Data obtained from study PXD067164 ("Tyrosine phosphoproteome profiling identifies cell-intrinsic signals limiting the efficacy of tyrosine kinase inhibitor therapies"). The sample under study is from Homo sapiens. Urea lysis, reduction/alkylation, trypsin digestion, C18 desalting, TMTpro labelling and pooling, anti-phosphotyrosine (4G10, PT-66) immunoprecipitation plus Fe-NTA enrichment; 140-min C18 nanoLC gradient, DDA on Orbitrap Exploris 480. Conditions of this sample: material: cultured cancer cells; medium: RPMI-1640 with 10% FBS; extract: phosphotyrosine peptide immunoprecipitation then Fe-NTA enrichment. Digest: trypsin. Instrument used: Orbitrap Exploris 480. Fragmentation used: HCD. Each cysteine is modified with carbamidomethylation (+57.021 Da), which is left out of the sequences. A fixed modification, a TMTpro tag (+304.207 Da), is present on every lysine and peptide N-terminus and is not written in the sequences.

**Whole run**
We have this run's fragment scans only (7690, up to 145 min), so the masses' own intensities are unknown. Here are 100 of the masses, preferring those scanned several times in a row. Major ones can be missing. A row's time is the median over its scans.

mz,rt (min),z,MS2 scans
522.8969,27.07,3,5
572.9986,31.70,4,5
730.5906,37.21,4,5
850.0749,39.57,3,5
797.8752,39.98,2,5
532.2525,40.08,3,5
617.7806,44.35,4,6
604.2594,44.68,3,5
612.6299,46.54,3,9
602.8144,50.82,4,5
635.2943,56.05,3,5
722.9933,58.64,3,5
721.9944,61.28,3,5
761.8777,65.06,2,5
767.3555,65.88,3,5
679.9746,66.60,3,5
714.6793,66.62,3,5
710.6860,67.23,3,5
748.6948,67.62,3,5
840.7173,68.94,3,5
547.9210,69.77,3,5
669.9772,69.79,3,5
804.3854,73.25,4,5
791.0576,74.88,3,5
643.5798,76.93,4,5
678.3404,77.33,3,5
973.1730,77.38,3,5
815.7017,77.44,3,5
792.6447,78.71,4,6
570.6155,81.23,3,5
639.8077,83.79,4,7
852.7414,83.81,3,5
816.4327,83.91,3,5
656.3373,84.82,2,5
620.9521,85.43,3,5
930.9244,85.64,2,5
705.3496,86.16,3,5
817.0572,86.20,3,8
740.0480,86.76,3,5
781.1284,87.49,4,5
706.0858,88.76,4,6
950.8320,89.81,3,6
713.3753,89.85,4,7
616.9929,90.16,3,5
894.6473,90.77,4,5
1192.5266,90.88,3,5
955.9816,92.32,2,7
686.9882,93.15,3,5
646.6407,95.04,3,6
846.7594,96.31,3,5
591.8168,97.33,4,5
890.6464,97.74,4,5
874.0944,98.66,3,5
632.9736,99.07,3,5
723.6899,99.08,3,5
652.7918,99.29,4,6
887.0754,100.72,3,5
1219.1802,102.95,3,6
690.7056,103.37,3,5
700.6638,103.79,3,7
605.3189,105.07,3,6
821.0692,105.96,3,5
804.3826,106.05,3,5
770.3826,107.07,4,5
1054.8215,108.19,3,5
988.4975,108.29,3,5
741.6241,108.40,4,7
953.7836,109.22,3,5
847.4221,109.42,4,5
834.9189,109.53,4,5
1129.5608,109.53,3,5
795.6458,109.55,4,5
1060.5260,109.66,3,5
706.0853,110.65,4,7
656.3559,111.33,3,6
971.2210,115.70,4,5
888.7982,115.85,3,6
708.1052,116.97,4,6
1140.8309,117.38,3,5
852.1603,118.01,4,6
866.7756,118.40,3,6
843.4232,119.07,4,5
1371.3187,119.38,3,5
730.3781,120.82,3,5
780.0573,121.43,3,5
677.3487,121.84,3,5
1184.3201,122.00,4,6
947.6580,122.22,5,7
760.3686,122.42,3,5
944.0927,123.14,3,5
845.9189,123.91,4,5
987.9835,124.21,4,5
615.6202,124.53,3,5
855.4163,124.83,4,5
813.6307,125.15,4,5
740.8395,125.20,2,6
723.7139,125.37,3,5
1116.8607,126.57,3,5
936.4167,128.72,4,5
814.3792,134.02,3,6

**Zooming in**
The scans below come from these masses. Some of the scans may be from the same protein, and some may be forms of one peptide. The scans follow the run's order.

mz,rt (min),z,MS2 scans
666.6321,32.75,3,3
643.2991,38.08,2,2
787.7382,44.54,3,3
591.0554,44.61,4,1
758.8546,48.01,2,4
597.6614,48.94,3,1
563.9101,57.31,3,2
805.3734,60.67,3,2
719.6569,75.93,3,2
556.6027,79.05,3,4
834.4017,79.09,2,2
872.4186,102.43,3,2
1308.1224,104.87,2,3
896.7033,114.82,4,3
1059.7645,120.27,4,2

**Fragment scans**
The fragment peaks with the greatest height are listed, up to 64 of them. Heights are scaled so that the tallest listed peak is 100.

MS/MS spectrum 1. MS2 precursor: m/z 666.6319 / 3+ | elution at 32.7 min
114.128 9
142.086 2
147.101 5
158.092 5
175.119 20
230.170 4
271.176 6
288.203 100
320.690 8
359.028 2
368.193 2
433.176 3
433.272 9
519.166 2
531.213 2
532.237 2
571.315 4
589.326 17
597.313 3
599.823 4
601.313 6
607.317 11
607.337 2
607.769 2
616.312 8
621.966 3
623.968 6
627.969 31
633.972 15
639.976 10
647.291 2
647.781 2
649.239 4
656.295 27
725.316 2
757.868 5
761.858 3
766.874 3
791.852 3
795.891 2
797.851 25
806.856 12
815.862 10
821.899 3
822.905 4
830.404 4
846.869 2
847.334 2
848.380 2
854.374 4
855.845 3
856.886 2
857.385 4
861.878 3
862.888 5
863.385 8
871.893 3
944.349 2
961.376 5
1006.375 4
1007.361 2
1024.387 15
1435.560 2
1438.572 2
Peak annotations: {"158.092": "y1-NH3", "175.119": "y1", "271.176": "y2-NH3", "288.203": "y2", "433.272": "b1", "589.326": "b3-H3PO4", "607.769": "y9++", "633.972": "p-H3PO4+++", "647.291": "y10-H2O++", "647.781": "y10-NH3++", "656.295": "y10++", "806.856": "b11-H3PO4++", "847.334": "y6", "855.845": "b11++", "944.349": "y7-NH3", "961.376": "y7"}
Top hit: QSS[+79.9663]PPRNNY[+79.9663]SDLR (high, 85%); or QS[+79.9663]SPPRNNY[+79.9663]SDLR (very low, 10%)
The fragments leave the site open.

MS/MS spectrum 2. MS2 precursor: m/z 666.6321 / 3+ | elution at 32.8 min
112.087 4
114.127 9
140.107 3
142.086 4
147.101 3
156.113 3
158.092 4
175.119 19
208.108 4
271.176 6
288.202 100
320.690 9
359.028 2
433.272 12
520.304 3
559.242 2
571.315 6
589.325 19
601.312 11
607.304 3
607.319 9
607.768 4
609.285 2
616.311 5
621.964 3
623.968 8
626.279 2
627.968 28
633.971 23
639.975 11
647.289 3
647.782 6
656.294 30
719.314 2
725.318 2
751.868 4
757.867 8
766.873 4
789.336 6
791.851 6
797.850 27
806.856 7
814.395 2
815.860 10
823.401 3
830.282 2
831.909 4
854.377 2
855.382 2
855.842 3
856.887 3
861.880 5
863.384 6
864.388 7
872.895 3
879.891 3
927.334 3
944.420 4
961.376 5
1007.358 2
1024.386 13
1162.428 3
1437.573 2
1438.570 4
Same precursor as scan 1 and at about the same time. The peaks in common include that scan's b1, b11++, y1, y2, y7, y9++ and y10++.
Peak annotations: {"112.087": "R-NH3 immonium", "158.092": "y1-NH3", "175.119": "y1", "271.176": "y2-NH3", "288.202": "y2", "433.272": "b1", "520.304": "b2", "559.242": "y8++", "589.325": "b3-H3PO4", "607.768": "y9++", "633.971": "p-H3PO4+++", "647.289": "y10-H2O++", "647.782": "y10-NH3++", "656.294": "y10++", "806.856": "b11-H3PO4++", "855.842": "b11++", "864.388": "b5-NH3", "961.376": "y7"}
Top hit: QSS[+79.9663]PPRNNY[+79.9663]SDLR (high, 95%)

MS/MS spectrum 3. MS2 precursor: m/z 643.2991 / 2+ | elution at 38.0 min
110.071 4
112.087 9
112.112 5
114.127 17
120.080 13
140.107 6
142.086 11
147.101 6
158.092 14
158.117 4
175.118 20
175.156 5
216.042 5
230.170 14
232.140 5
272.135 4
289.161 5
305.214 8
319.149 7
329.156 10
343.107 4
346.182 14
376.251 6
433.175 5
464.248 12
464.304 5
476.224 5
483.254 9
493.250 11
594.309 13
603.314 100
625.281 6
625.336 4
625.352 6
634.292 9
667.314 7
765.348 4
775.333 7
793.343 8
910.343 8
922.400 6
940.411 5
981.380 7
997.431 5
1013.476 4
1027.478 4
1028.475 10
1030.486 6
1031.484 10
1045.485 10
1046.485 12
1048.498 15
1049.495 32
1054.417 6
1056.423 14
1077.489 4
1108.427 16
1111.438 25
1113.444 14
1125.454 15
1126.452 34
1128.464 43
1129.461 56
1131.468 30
Peak annotations: {"112.087": "R-NH3 immonium", "120.080": "F immonium", "158.092": "y1-NH3", "175.118": "y1", "216.042": "Y(ph) immonium", "232.140": "y2", "272.135": "y3-NH3", "289.161": "y3", "305.214": "intact tag", "329.156": "y4-NH3", "346.182": "y4", "376.251": "b1", "476.224": "y5-NH3", "493.250": "y5", "594.309": "p-H3PO4++", "634.292": "p-H2O++", "667.314": "y7", "765.348": "a4", "775.333": "b4-H2O", "793.343": "b4", "910.343": "y8", "922.400": "b5-H2O", "940.411": "b5", "997.431": "b6"}
Top hit: AY[+79.9663]SSFGGGR (very high, 99%)

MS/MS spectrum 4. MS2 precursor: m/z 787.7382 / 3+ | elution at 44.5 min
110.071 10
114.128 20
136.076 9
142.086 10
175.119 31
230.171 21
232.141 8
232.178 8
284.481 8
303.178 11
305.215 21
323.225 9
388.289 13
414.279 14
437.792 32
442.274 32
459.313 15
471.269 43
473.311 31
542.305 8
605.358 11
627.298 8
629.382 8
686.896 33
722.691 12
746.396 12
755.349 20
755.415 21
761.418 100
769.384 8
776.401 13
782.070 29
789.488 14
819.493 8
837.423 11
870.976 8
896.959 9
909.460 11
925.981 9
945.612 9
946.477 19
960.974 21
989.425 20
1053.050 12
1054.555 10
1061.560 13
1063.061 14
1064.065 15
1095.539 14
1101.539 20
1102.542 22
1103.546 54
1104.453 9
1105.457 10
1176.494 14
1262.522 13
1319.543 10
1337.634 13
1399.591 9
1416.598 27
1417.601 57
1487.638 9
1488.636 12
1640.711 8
Peak annotations: {"110.071": "H immonium", "136.076": "Y immonium", "175.119": "y1", "232.141": "y2", "303.178": "y3", "305.215": "intact tag", "414.279": "a1", "437.792": "b2++", "442.274": "b1", "471.269": "y5", "473.311": "b3++", "542.305": "y6", "629.382": "b7++", "686.896": "b8++", "746.396": "y8", "782.070": "p-NH3+++", "945.612": "b3", "989.425": "y9", "1104.453": "y10", "1105.457": "y10 iso1", "1262.522": "y12", "1319.543": "y13", "1416.598": "y14", "1487.638": "y15", "1488.636": "y15 iso1"}
Top hit: HKAPGSADY[+79.9663]GFAPAAGR (very high, 99%)

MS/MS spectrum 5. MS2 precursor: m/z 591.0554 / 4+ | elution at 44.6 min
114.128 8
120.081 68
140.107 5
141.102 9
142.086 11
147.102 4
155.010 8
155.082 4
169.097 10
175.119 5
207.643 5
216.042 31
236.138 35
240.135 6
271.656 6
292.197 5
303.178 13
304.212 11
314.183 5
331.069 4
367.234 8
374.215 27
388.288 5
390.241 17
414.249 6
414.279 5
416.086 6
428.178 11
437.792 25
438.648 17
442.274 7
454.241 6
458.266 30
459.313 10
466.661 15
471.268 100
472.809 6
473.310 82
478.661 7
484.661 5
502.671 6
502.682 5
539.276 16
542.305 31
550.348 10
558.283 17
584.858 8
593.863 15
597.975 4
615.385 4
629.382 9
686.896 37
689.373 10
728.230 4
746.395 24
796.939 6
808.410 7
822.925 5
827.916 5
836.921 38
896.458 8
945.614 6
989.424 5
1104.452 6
The same neutral mass as scan 4, in a different charge state and at about the same time. The peaks in common include scan 4's b8++, y1, y3, y5, y6, y8, y9 and y10.
Peak annotations: {"120.081": "F immonium", "141.102": "int AP-CO", "155.082": "int PG", "169.097": "int AP", "175.119": "y1", "216.042": "Y(ph) immonium", "236.138": "y5++", "240.135": "int APA", "271.656": "y6++", "292.197": "b2+++", "303.178": "y3", "367.234": "b5+++", "374.215": "y4", "414.279": "a1", "416.086": "int DY[+79.9663]G", "428.178": "int PGSAD", "437.792": "b2++", "442.274": "b1", "454.241": "y5-NH3", "458.266": "b8+++", "471.268": "y5", "473.310": "b3++", "539.276": "b9+++", "542.305": "y6", "550.348": "b5++", "558.283": "b10+++", "584.858": "b6-H2O++", "593.863": "b6++", "629.382": "b7++", "686.896": "b8++", "689.373": "y7", "746.395": "y8", "808.410": "b9++", "827.916": "b10-H2O++", "836.921": "b10++", "945.614": "b3", "989.424": "y9", "1104.452": "y10"}
Top hit: HKAPGSADY[+79.9663]GFAPAAGR (very high, 99%)

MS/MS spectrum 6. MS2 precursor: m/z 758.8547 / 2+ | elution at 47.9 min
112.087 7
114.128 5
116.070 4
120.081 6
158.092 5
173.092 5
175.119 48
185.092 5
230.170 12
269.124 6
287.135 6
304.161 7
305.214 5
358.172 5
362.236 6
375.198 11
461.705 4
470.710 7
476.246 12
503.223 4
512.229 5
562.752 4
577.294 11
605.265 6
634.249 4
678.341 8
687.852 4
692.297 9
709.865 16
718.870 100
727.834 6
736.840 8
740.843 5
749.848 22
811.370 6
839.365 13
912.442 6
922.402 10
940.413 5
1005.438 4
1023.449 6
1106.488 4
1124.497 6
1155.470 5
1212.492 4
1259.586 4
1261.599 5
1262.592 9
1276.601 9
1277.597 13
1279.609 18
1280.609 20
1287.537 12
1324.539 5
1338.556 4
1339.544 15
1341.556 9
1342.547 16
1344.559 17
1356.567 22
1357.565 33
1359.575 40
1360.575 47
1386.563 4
Peak annotations: {"112.087": "R-NH3 immonium", "120.081": "F immonium", "158.092": "y1-NH3", "175.119": "y1", "287.135": "y2-NH3", "304.161": "y2", "305.214": "intact tag", "358.172": "y3-NH3", "362.236": "b1", "375.198": "y3", "476.246": "y4", "577.294": "y5", "605.265": "b2", "678.341": "y6", "692.297": "b3", "709.865": "p-H3PO4++", "749.848": "p-H2O++", "811.370": "a4", "839.365": "b4", "912.442": "y8", "922.402": "b5-H2O", "940.413": "b5", "1023.449": "b6-H2O", "1124.497": "b7-H2O", "1155.470": "y9"}
Top hit: GY[+79.9663]SFTTTAER (very high, 99%)

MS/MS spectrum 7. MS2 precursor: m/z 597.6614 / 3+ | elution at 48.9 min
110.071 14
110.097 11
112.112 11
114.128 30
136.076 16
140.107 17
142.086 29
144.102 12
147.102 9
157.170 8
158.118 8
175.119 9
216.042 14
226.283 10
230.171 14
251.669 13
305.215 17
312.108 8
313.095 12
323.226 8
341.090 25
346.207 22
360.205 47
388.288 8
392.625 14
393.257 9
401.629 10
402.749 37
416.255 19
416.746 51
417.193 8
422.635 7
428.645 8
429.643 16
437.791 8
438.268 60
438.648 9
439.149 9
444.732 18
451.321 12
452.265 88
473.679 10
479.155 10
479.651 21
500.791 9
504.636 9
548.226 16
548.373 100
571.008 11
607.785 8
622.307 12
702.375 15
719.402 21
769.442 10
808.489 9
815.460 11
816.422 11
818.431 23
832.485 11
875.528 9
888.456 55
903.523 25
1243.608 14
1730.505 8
Peak annotations: {"136.076": "Y immonium", "216.042": "Y(ph) immonium", "305.215": "intact tag", "313.095": "int PY[+79.9663]-CO", "341.090": "int PY[+79.9663]", "360.205": "b3++", "416.746": "b4++", "444.732": "y4++", "451.321": "y1", "452.265": "b5++", "500.791": "b6++", "548.373": "y2", "622.307": "b7++", "702.375": "b3-NH3", "719.402": "b3", "815.460": "b4-NH3", "832.485": "b4", "875.528": "a5", "888.456": "y4", "903.523": "b5", "1243.608": "b7"}
Top hit: REELAPY[+79.9663]PK (very high, 99%)

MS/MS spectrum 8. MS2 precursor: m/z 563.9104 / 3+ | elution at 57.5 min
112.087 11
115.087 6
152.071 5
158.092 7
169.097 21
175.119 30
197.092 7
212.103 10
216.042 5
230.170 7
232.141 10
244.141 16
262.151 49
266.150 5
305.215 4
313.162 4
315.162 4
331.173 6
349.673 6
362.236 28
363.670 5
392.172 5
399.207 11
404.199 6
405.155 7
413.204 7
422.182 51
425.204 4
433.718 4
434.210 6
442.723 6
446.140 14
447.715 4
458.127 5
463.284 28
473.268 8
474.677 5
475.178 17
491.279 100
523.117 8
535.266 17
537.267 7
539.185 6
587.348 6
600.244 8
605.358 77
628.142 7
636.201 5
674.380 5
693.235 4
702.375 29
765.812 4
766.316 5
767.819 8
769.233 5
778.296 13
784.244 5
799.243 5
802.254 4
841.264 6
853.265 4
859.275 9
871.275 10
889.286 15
Peak annotations: {"112.087": "R-NH3 immonium", "158.092": "y1-NH3", "175.119": "y1", "216.042": "Y(ph) immonium", "244.141": "y2-H2O", "262.151": "y2", "305.215": "intact tag", "362.236": "b1", "463.284": "a2", "473.268": "b2-H2O", "491.279": "b2"}
Top hit: GEYLMDY[+79.9663]DGSR (moderate, 65%); or GEY[+79.9663]LMDYDGSR (very low, 20%)
The fragments leave the site open.

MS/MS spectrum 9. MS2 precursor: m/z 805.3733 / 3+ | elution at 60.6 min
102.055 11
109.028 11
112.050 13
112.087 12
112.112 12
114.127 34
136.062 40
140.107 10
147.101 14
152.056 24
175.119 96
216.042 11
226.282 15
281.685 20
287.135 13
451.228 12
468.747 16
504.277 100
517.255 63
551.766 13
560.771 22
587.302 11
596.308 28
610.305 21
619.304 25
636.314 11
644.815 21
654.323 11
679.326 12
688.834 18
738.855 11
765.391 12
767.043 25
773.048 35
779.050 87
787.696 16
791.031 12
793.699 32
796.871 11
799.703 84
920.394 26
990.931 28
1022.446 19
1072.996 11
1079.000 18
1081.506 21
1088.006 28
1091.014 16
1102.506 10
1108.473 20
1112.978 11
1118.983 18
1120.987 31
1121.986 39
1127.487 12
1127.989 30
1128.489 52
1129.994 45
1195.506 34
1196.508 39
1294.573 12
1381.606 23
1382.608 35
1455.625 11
Peak annotations: {"102.055": "E immonium", "112.087": "R-NH3 immonium", "175.119": "y1", "216.042": "Y(ph) immonium", "281.685": "b2++", "287.135": "y2-NH3", "451.228": "b4-NH3++", "504.277": "y4", "517.255": "b5++", "551.766": "b6-H2O++", "560.771": "b6++", "610.305": "b7++", "619.304": "y5", "644.815": "b8-H2O++", "738.855": "b10-H2O++", "799.703": "p-NH3+++", "920.394": "y8", "990.931": "b15-NH3++", "1108.473": "y10", "1195.506": "y11", "1196.508": "y11 iso1", "1294.573": "y12", "1381.606": "y13", "1382.608": "y13 iso1"}
Top hit: TRLY[+79.9663]DSVSSTDGEDSLER (very high, 99%)

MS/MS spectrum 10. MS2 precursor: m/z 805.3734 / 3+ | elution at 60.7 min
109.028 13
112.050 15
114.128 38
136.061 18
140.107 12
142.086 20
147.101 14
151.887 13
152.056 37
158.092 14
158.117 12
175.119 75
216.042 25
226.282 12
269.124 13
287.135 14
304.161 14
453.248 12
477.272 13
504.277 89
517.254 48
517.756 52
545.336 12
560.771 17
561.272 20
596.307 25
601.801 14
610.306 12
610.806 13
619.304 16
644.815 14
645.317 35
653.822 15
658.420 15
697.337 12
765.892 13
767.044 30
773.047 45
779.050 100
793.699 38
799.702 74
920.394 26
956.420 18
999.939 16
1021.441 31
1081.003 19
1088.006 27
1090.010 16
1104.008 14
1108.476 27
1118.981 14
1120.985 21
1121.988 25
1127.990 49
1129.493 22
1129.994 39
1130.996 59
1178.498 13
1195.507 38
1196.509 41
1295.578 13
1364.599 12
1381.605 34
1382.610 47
The same precursor as scan 9 and at about the same time. Recurring here: that scan's b7++, y1, y4, y5, y8, y10, y11 and y13.
Peak annotations: {"158.092": "y1-NH3", "175.119": "y1", "216.042": "Y(ph) immonium", "287.135": "y2-NH3", "304.161": "y2", "504.277": "y4", "517.254": "b5++", "517.756": "b5++ iso1", "545.336": "b2-NH3", "560.771": "b6++", "561.272": "b6++ iso1", "610.306": "b7++", "610.806": "b7++ iso1", "619.304": "y5", "644.815": "b8-H2O++", "653.822": "b8++", "658.420": "b3-NH3", "697.337": "b9++", "799.702": "p-NH3+++", "920.394": "y8", "1021.441": "y9", "1108.476": "y10", "1195.507": "y11", "1196.509": "y11 iso1", "1381.605": "y13", "1382.610": "y13 iso1"}
Top hit: TRLY[+79.9663]DSVSSTDGEDSLER (very high, 99%)

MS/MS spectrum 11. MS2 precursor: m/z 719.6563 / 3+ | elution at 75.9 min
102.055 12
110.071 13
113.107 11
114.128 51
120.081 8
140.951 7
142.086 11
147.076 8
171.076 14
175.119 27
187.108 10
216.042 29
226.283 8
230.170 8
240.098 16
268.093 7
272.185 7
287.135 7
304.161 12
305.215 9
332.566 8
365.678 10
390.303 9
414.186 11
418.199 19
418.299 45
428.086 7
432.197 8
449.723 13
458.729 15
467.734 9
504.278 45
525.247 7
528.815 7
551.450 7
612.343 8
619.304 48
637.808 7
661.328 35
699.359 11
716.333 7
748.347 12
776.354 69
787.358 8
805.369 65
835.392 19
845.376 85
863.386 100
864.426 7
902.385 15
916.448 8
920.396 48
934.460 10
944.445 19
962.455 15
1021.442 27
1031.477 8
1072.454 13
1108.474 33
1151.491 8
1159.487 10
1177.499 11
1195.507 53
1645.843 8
Against scan 9, this peptide measures about 257.15 Da lighter. Recurring here: that scan's y1, y4, y5, y8, y10 and y11.
Peak annotations: {"102.055": "E immonium", "175.119": "y1", "187.108": "int SV", "216.042": "Y(ph) immonium", "287.135": "y2-NH3", "304.161": "y2", "305.215": "intact tag", "390.303": "a1", "418.299": "b1", "504.278": "y4", "619.304": "y5", "661.328": "b2", "748.347": "y6", "776.354": "b3", "787.358": "y7-H2O", "805.369": "y7", "835.392": "a4", "845.376": "b4-H2O", "863.386": "b4", "902.385": "y8-H2O", "920.396": "y8", "934.460": "a5", "944.445": "b5-H2O", "962.455": "b5", "1021.442": "y9", "1031.477": "b6-H2O", "1108.474": "y10", "1177.499": "y11-H2O", "1195.507": "y11"}
Top hit: LY[+79.9663]DSVSSTDGEDSLER (very high, 99%)

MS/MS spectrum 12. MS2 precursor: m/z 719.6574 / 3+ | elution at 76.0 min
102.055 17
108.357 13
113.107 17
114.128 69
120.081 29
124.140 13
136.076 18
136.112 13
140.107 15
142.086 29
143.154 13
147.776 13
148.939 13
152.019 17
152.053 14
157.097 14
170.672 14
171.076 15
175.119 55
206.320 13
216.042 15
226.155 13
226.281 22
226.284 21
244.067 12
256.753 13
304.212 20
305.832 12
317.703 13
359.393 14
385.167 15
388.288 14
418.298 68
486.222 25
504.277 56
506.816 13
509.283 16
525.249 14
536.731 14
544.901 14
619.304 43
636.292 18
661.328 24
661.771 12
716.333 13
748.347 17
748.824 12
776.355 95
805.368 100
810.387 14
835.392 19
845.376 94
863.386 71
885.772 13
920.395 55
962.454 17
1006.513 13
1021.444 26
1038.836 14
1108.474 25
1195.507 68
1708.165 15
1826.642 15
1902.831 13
Same precursor as scan 11 and at about the same time. The peaks in common include scan 11's y4, y5, y6, y7, y8, y9, y10 and y11.
Peak annotations: {"102.055": "E immonium", "136.076": "Y immonium", "175.119": "y1", "216.042": "Y(ph) immonium", "418.298": "b1", "504.277": "y4", "619.304": "y5", "661.328": "b2", "748.347": "y6", "748.824": "y14++", "776.355": "b3", "805.368": "y7", "835.392": "a4", "845.376": "b4-H2O", "863.386": "b4", "920.395": "y8", "962.454": "b5", "1021.444": "y9", "1108.474": "y10", "1195.507": "y11"}
Top hit: LY[+79.9663]DSVSSTDGEDSLER (very high, 99%)

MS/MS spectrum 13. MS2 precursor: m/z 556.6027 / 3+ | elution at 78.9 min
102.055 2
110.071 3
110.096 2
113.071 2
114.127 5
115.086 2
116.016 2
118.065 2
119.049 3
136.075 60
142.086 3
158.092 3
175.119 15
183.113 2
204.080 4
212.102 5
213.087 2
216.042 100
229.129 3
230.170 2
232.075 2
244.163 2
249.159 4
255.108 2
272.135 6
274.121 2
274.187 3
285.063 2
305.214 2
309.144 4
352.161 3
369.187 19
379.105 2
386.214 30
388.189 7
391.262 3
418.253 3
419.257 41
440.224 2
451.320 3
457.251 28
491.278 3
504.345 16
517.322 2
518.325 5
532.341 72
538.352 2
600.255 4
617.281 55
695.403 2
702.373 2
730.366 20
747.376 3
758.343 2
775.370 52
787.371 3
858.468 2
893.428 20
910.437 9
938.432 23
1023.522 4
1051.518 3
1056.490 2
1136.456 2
Peak annotations: {"136.075": "Y immonium", "158.092": "y1-NH3", "175.119": "y1", "204.080": "int CA-CO", "212.102": "int PN", "216.042": "Y(ph) immonium", "229.129": "y4++", "232.075": "int CA", "272.135": "y2-NH3", "274.121": "int LC", "305.214": "intact tag", "309.144": "y5++", "369.187": "y3-NH3", "386.214": "y3", "391.262": "a1", "419.257": "b1", "440.224": "y4-NH3", "457.251": "y4", "504.345": "a2", "532.341": "b2", "600.255": "y5-NH3", "617.281": "y5", "730.366": "y6", "747.376": "a3", "758.343": "b3-NH3", "775.370": "b3", "893.428": "y7", "910.437": "a4", "938.432": "b4", "1023.522": "a5", "1051.518": "b5", "1136.456": "y8"}
Top hit: NIY[+79.9663]YLCAPNR (very high, 99%)

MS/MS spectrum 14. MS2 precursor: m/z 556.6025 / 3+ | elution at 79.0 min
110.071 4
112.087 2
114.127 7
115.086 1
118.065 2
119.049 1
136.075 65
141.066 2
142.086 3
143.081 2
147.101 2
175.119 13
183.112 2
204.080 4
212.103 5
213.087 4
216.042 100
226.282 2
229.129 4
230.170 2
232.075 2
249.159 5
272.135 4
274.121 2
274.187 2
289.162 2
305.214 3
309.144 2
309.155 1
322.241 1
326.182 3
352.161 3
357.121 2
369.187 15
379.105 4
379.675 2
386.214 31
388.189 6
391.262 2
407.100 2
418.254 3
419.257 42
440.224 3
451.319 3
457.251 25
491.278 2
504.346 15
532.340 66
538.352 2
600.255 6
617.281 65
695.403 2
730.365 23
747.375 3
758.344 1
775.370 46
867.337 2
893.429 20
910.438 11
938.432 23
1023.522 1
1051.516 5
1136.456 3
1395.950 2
Same precursor as scan 13 and at about the same time. Recurring here: scan 13's y3, y4, y4++, y5, y5++, y6, y7 and y8.
Peak annotations: {"112.087": "R-NH3 immonium", "136.075": "Y immonium", "175.119": "y1", "204.080": "int CA-CO", "212.103": "int PN", "216.042": "Y(ph) immonium", "229.129": "y4++", "232.075": "int CA", "272.135": "y2-NH3", "274.121": "int LC", "289.162": "y2", "305.214": "intact tag", "309.144": "y5++", "357.121": "int IY[+79.9663]", "369.187": "y3-NH3", "379.105": "int Y[+79.9663]Y-CO", "386.214": "y3", "391.262": "a1", "407.100": "int Y[+79.9663]Y", "419.257": "b1", "440.224": "y4-NH3", "457.251": "y4", "504.346": "a2", "532.340": "b2", "600.255": "y5-NH3", "617.281": "y5", "730.365": "y6", "747.375": "a3", "758.344": "b3-NH3", "775.370": "b3", "893.429": "y7", "910.438": "a4", "938.432": "b4", "1023.522": "a5", "1051.516": "b5", "1136.456": "y8"}
Top hit: NIY[+79.9663]YLCAPNR (very high, 99%)

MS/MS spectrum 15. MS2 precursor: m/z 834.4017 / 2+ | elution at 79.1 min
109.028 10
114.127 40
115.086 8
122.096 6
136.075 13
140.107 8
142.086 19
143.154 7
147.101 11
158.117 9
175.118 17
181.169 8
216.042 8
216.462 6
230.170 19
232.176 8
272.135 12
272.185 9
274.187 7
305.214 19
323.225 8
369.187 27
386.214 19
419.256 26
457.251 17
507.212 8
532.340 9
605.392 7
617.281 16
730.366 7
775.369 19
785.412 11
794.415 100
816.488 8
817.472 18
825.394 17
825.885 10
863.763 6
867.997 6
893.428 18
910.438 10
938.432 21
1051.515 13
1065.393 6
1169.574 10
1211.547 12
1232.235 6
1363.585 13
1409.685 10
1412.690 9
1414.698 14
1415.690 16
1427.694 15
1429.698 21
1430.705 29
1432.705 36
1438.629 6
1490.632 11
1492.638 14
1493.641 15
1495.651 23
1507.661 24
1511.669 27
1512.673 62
Same neutral mass as scan 13, in a different charge state and at about the same time. Shared peaks include scan 13's b4, b5, y1, y3, y4, y5, y6 and y7.
Peak annotations: {"136.075": "Y immonium", "175.118": "y1", "216.042": "Y(ph) immonium", "272.135": "y2-NH3", "305.214": "intact tag", "369.187": "y3-NH3", "386.214": "y3", "419.256": "b1", "457.251": "y4", "532.340": "b2", "617.281": "y5", "730.366": "y6", "775.369": "b3", "785.412": "p-H3PO4++", "825.394": "p-H2O++", "825.885": "p-NH3++", "893.428": "y7", "910.438": "a4", "938.432": "b4", "1051.515": "b5", "1211.547": "b6"}
Top hit: NIY[+79.9663]YLCAPNR (very high, 99%)

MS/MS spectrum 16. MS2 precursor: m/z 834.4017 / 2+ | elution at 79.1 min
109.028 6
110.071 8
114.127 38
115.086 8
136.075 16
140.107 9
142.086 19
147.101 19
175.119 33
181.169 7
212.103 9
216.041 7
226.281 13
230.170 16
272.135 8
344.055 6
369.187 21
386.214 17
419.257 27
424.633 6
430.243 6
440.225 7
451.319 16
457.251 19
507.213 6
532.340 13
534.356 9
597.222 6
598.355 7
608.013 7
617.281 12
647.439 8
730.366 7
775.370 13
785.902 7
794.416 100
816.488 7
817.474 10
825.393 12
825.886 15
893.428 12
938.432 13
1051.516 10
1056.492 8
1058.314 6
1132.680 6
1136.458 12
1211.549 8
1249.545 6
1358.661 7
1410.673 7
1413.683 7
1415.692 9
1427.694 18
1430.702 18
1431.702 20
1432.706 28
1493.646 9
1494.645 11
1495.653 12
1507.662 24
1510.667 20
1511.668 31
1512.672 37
Same precursor as scan 15 and at about the same time. Recurring here: that scan's b5, b6, y1, y3, y4, y5, y6 and y7.
Peak annotations: {"136.075": "Y immonium", "175.119": "y1", "216.041": "Y(ph) immonium", "272.135": "y2-NH3", "369.187": "y3-NH3", "386.214": "y3", "419.257": "b1", "440.225": "y4-NH3", "457.251": "y4", "532.340": "b2", "617.281": "y5", "730.366": "y6", "775.370": "b3", "825.393": "p-H2O++", "825.886": "p-NH3++", "893.428": "y7", "938.432": "b4", "1051.516": "b5", "1136.458": "y8", "1211.549": "b6", "1249.545": "y9"}
Top hit: NIY[+79.9663]YLCAPNR (very high, 99%)

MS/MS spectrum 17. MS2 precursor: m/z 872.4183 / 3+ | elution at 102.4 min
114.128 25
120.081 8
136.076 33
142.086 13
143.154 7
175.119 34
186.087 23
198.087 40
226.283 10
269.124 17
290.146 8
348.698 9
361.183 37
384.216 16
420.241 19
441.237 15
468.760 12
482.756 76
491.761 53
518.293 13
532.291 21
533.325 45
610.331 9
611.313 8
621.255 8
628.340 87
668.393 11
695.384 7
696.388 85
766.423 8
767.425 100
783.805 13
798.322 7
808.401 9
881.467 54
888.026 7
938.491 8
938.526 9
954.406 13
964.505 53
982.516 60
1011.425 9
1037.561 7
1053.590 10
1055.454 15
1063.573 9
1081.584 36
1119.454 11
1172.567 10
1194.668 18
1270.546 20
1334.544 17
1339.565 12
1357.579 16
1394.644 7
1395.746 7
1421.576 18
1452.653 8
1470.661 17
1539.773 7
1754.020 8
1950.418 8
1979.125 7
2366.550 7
Peak annotations: {"136.076": "Y immonium", "175.119": "y1", "186.087": "int AN", "290.146": "y2", "361.183": "y3", "420.241": "b1", "533.325": "b2", "610.331": "y6-H2O", "611.313": "y6-NH3", "628.340": "y6", "668.393": "a3", "696.388": "b3", "767.425": "b4", "881.467": "b5", "954.406": "y8-CH4SO", "964.505": "b6-H2O", "982.516": "b6", "1053.590": "a7", "1055.454": "y9-CH4SO", "1063.573": "b7-H2O", "1081.584": "b7", "1119.454": "y9", "1194.668": "b8", "1270.546": "y12-CH4SO", "1334.544": "y12", "1357.579": "y13-CH4SO", "1395.746": "b11", "1421.576": "y13", "1470.661": "y14-CH4SO"}
Top hit: DLYANTVLSGGTTM[+15.9949]Y[+79.9663]PGIADR (very high, 98%)

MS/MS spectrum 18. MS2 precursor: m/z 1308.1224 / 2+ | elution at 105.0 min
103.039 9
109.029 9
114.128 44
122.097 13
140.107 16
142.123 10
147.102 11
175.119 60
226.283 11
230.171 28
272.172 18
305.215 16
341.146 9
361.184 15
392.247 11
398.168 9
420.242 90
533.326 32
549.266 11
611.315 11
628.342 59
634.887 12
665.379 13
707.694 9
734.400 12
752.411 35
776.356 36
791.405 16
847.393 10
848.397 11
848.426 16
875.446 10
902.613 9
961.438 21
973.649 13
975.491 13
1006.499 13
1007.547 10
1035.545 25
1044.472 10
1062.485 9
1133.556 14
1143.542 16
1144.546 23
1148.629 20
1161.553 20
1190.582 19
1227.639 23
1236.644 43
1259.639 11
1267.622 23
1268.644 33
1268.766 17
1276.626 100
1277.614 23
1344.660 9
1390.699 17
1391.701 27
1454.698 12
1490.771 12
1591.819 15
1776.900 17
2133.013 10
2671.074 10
The same neutral mass as scan 17, in a different charge state, but 3 min later. A modification may sit on another residue here, which would move the fragments between the two sites. Shared peaks include scan 17's b1, b2, y1, y3 and y6.
Peak annotations: {"175.119": "y1", "305.215": "intact tag", "361.184": "y3", "392.247": "a1", "420.242": "b1", "533.326": "b2", "611.315": "y6-NH3", "628.342": "y6", "776.356": "b3", "791.405": "y7", "847.393": "b4", "848.397": "b4 iso1", "961.438": "b5", "975.491": "y9-CH4SO", "1044.472": "b6-H2O", "1062.485": "b6", "1133.556": "a7", "1143.542": "b7-H2O", "1144.546": "b7-H2O iso1", "1161.553": "b7", "1190.582": "y12-CH4SO", "1277.614": "y13-CH4SO", "1390.699": "y14-CH4SO", "1391.701": "y14-CH4SO iso1", "1454.698": "y14"}
Top hit: DLY[+79.9663]ANTVLSGGTTM[+15.9949]YPGIADR (very high, 99%)

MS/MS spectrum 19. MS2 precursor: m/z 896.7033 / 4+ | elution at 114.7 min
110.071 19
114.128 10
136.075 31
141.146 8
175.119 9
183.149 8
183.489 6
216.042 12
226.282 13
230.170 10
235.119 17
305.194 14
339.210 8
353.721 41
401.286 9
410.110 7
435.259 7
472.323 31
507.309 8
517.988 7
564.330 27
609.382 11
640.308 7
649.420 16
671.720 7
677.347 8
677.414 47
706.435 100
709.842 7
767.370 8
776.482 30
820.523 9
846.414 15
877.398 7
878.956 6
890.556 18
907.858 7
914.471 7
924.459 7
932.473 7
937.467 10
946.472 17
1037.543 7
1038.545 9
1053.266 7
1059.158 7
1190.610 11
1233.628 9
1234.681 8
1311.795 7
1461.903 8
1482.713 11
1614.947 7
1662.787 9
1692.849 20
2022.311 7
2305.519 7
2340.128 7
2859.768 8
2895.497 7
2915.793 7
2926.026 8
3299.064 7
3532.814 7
Peak annotations: {"110.071": "H immonium", "136.075": "Y immonium", "175.119": "y1", "216.042": "Y(ph) immonium", "235.119": "int PH", "305.194": "y5++", "353.721": "y6++", "401.286": "y3", "472.323": "y4", "507.309": "b2", "564.330": "b3", "609.382": "y5", "649.420": "a4", "677.347": "y17+++", "677.414": "b4", "706.435": "y6", "776.482": "b5", "846.414": "b14++", "890.556": "y8", "937.467": "b16-H2O++", "946.472": "b16++", "1038.545": "b7", "1190.610": "y10", "1233.628": "b10-CH4SO", "1482.713": "y12", "1692.849": "y14"}
Top hit: TTGIVM[+15.9949]DSGDGVTHTVPIYEGY[+79.9663]ALPHAILR (high, 90%); or TTGIVM[+15.9949]DSGDGVTHTVPIY[+79.9663]EGYALPHAILR (very low, 5%)
The fragments leave the site open.

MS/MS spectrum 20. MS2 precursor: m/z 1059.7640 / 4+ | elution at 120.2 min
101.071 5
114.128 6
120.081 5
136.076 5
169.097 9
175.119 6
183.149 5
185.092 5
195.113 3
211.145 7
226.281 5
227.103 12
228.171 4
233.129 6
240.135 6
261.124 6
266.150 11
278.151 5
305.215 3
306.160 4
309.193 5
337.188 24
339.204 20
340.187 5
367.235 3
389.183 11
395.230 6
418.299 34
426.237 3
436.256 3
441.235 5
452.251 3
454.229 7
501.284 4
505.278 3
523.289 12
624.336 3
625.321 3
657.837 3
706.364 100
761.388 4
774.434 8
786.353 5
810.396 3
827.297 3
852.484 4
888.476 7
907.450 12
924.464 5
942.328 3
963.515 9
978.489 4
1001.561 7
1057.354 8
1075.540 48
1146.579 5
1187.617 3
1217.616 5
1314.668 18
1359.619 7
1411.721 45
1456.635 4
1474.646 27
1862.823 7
Peak annotations: {"101.071": "Q immonium", "136.076": "Y immonium", "169.097": "int PA", "175.119": "y1", "183.149": "int PL-CO", "185.092": "int PS", "195.113": "int PP", "211.145": "int PL", "227.103": "int PE", "233.129": "int PY-CO", "240.135": "int PAA", "261.124": "int PY", "266.150": "int PPA", "305.215": "intact tag", "337.188": "int PPAA", "339.204": "int PLQ", "340.187": "int PEI", "389.183": "int PYQ", "395.230": "int PSPL", "418.299": "b1", "426.237": "int SPLQ", "436.256": "int PLQP", "441.235": "int PEIT", "454.229": "y9++", "505.278": "int PPAAPA", "523.289": "int PSPLQ", "625.321": "int PEITPS", "657.837": "y14++", "706.364": "y15++", "761.388": "y16-H2O++", "774.434": "b5", "810.396": "y8", "888.476": "b6", "907.450": "y9", "978.489": "y10", "1001.561": "b7", "1075.540": "y11", "1146.579": "y12", "1187.617": "y24++", "1217.616": "y13", "1314.668": "y14", "1359.619": "b9", "1411.721": "y15", "1456.635": "b10-H2O", "1474.646": "b10", "1862.823": "b13"}
Top hit: LPGSDNLY[+79.9663]DDPYQPEITPSPLQPPAAPAPTSTTSSAR (high, 90%)

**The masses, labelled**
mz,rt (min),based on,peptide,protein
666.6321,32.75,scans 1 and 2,QSS[+79.9663]PPRNNY[+79.9663]SDLR,C6orf132
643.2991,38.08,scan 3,AY[+79.9663]SSFGGGR,EIF4H
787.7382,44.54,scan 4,HKAPGSADY[+79.9663]GFAPAAGR,C6orf132
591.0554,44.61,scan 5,HKAPGSADY[+79.9663]GFAPAAGR,C6orf132
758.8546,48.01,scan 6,GY[+79.9663]SFTTTAER,ACTG1 (or a close relative)
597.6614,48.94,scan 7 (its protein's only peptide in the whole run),REELAPY[+79.9663]PK,PQBP1 (rests on one peptide)
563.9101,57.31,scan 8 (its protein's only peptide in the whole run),GEYLMDY[+79.9663]DGSR (site uncertain),ZFTA (rests on one peptide)
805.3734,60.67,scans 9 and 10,TRLY[+79.9663]DSVSSTDGEDSLER,PPP1R9A
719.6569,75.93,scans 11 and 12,LY[+79.9663]DSVSSTDGEDSLER,PPP1R9A
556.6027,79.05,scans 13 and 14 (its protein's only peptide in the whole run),NIY[+79.9663]YLCAPNR,TRAP1 (rests on one peptide)
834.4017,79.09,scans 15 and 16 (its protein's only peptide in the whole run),NIY[+79.9663]YLCAPNR,TRAP1 (rests on one peptide)
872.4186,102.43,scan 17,DLYANTVLSGGTTM[+15.9949]Y[+79.9663]PGIADR,ACTG1 (or a close relative)
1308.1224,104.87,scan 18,DLY[+79.9663]ANTVLSGGTTM[+15.9949]YPGIADR,ACTG1 (or a close relative)
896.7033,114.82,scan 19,TTGIVM[+15.9949]DSGDGVTHTVPIYEGY[+79.9663]ALPHAILR (site uncertain),ACTG1 (or a close relative)
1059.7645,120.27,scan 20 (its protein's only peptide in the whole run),LPGSDNLY[+79.9663]DDPYQPEITPSPLQPPAAPAPTSTTSSAR,TAOK2 (rests on one peptide)

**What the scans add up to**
- Scans 1, 2, 4 and 5: 2 peptides of Uncharacterized protein C6orf132 (C6orf132, Q5T0Z8). These scans cover residues 1009-1021 and 1134-1150 of its 1188 residues.
- Scans 6, 17, 18 and 19: 3 peptides of Actin, cytoplasmic 2 (ACTG1, P63261). These scans cover residues 148-177, 197-206 and 292-312 of its 375 residues. Each could also come from a close relative.
- Scans 9, 10, 11 and 12: 2 peptides of Neurabin-1 (PPP1R9A, Q9ULJ8). These scans cover residues 901-918 of its 1098 residues.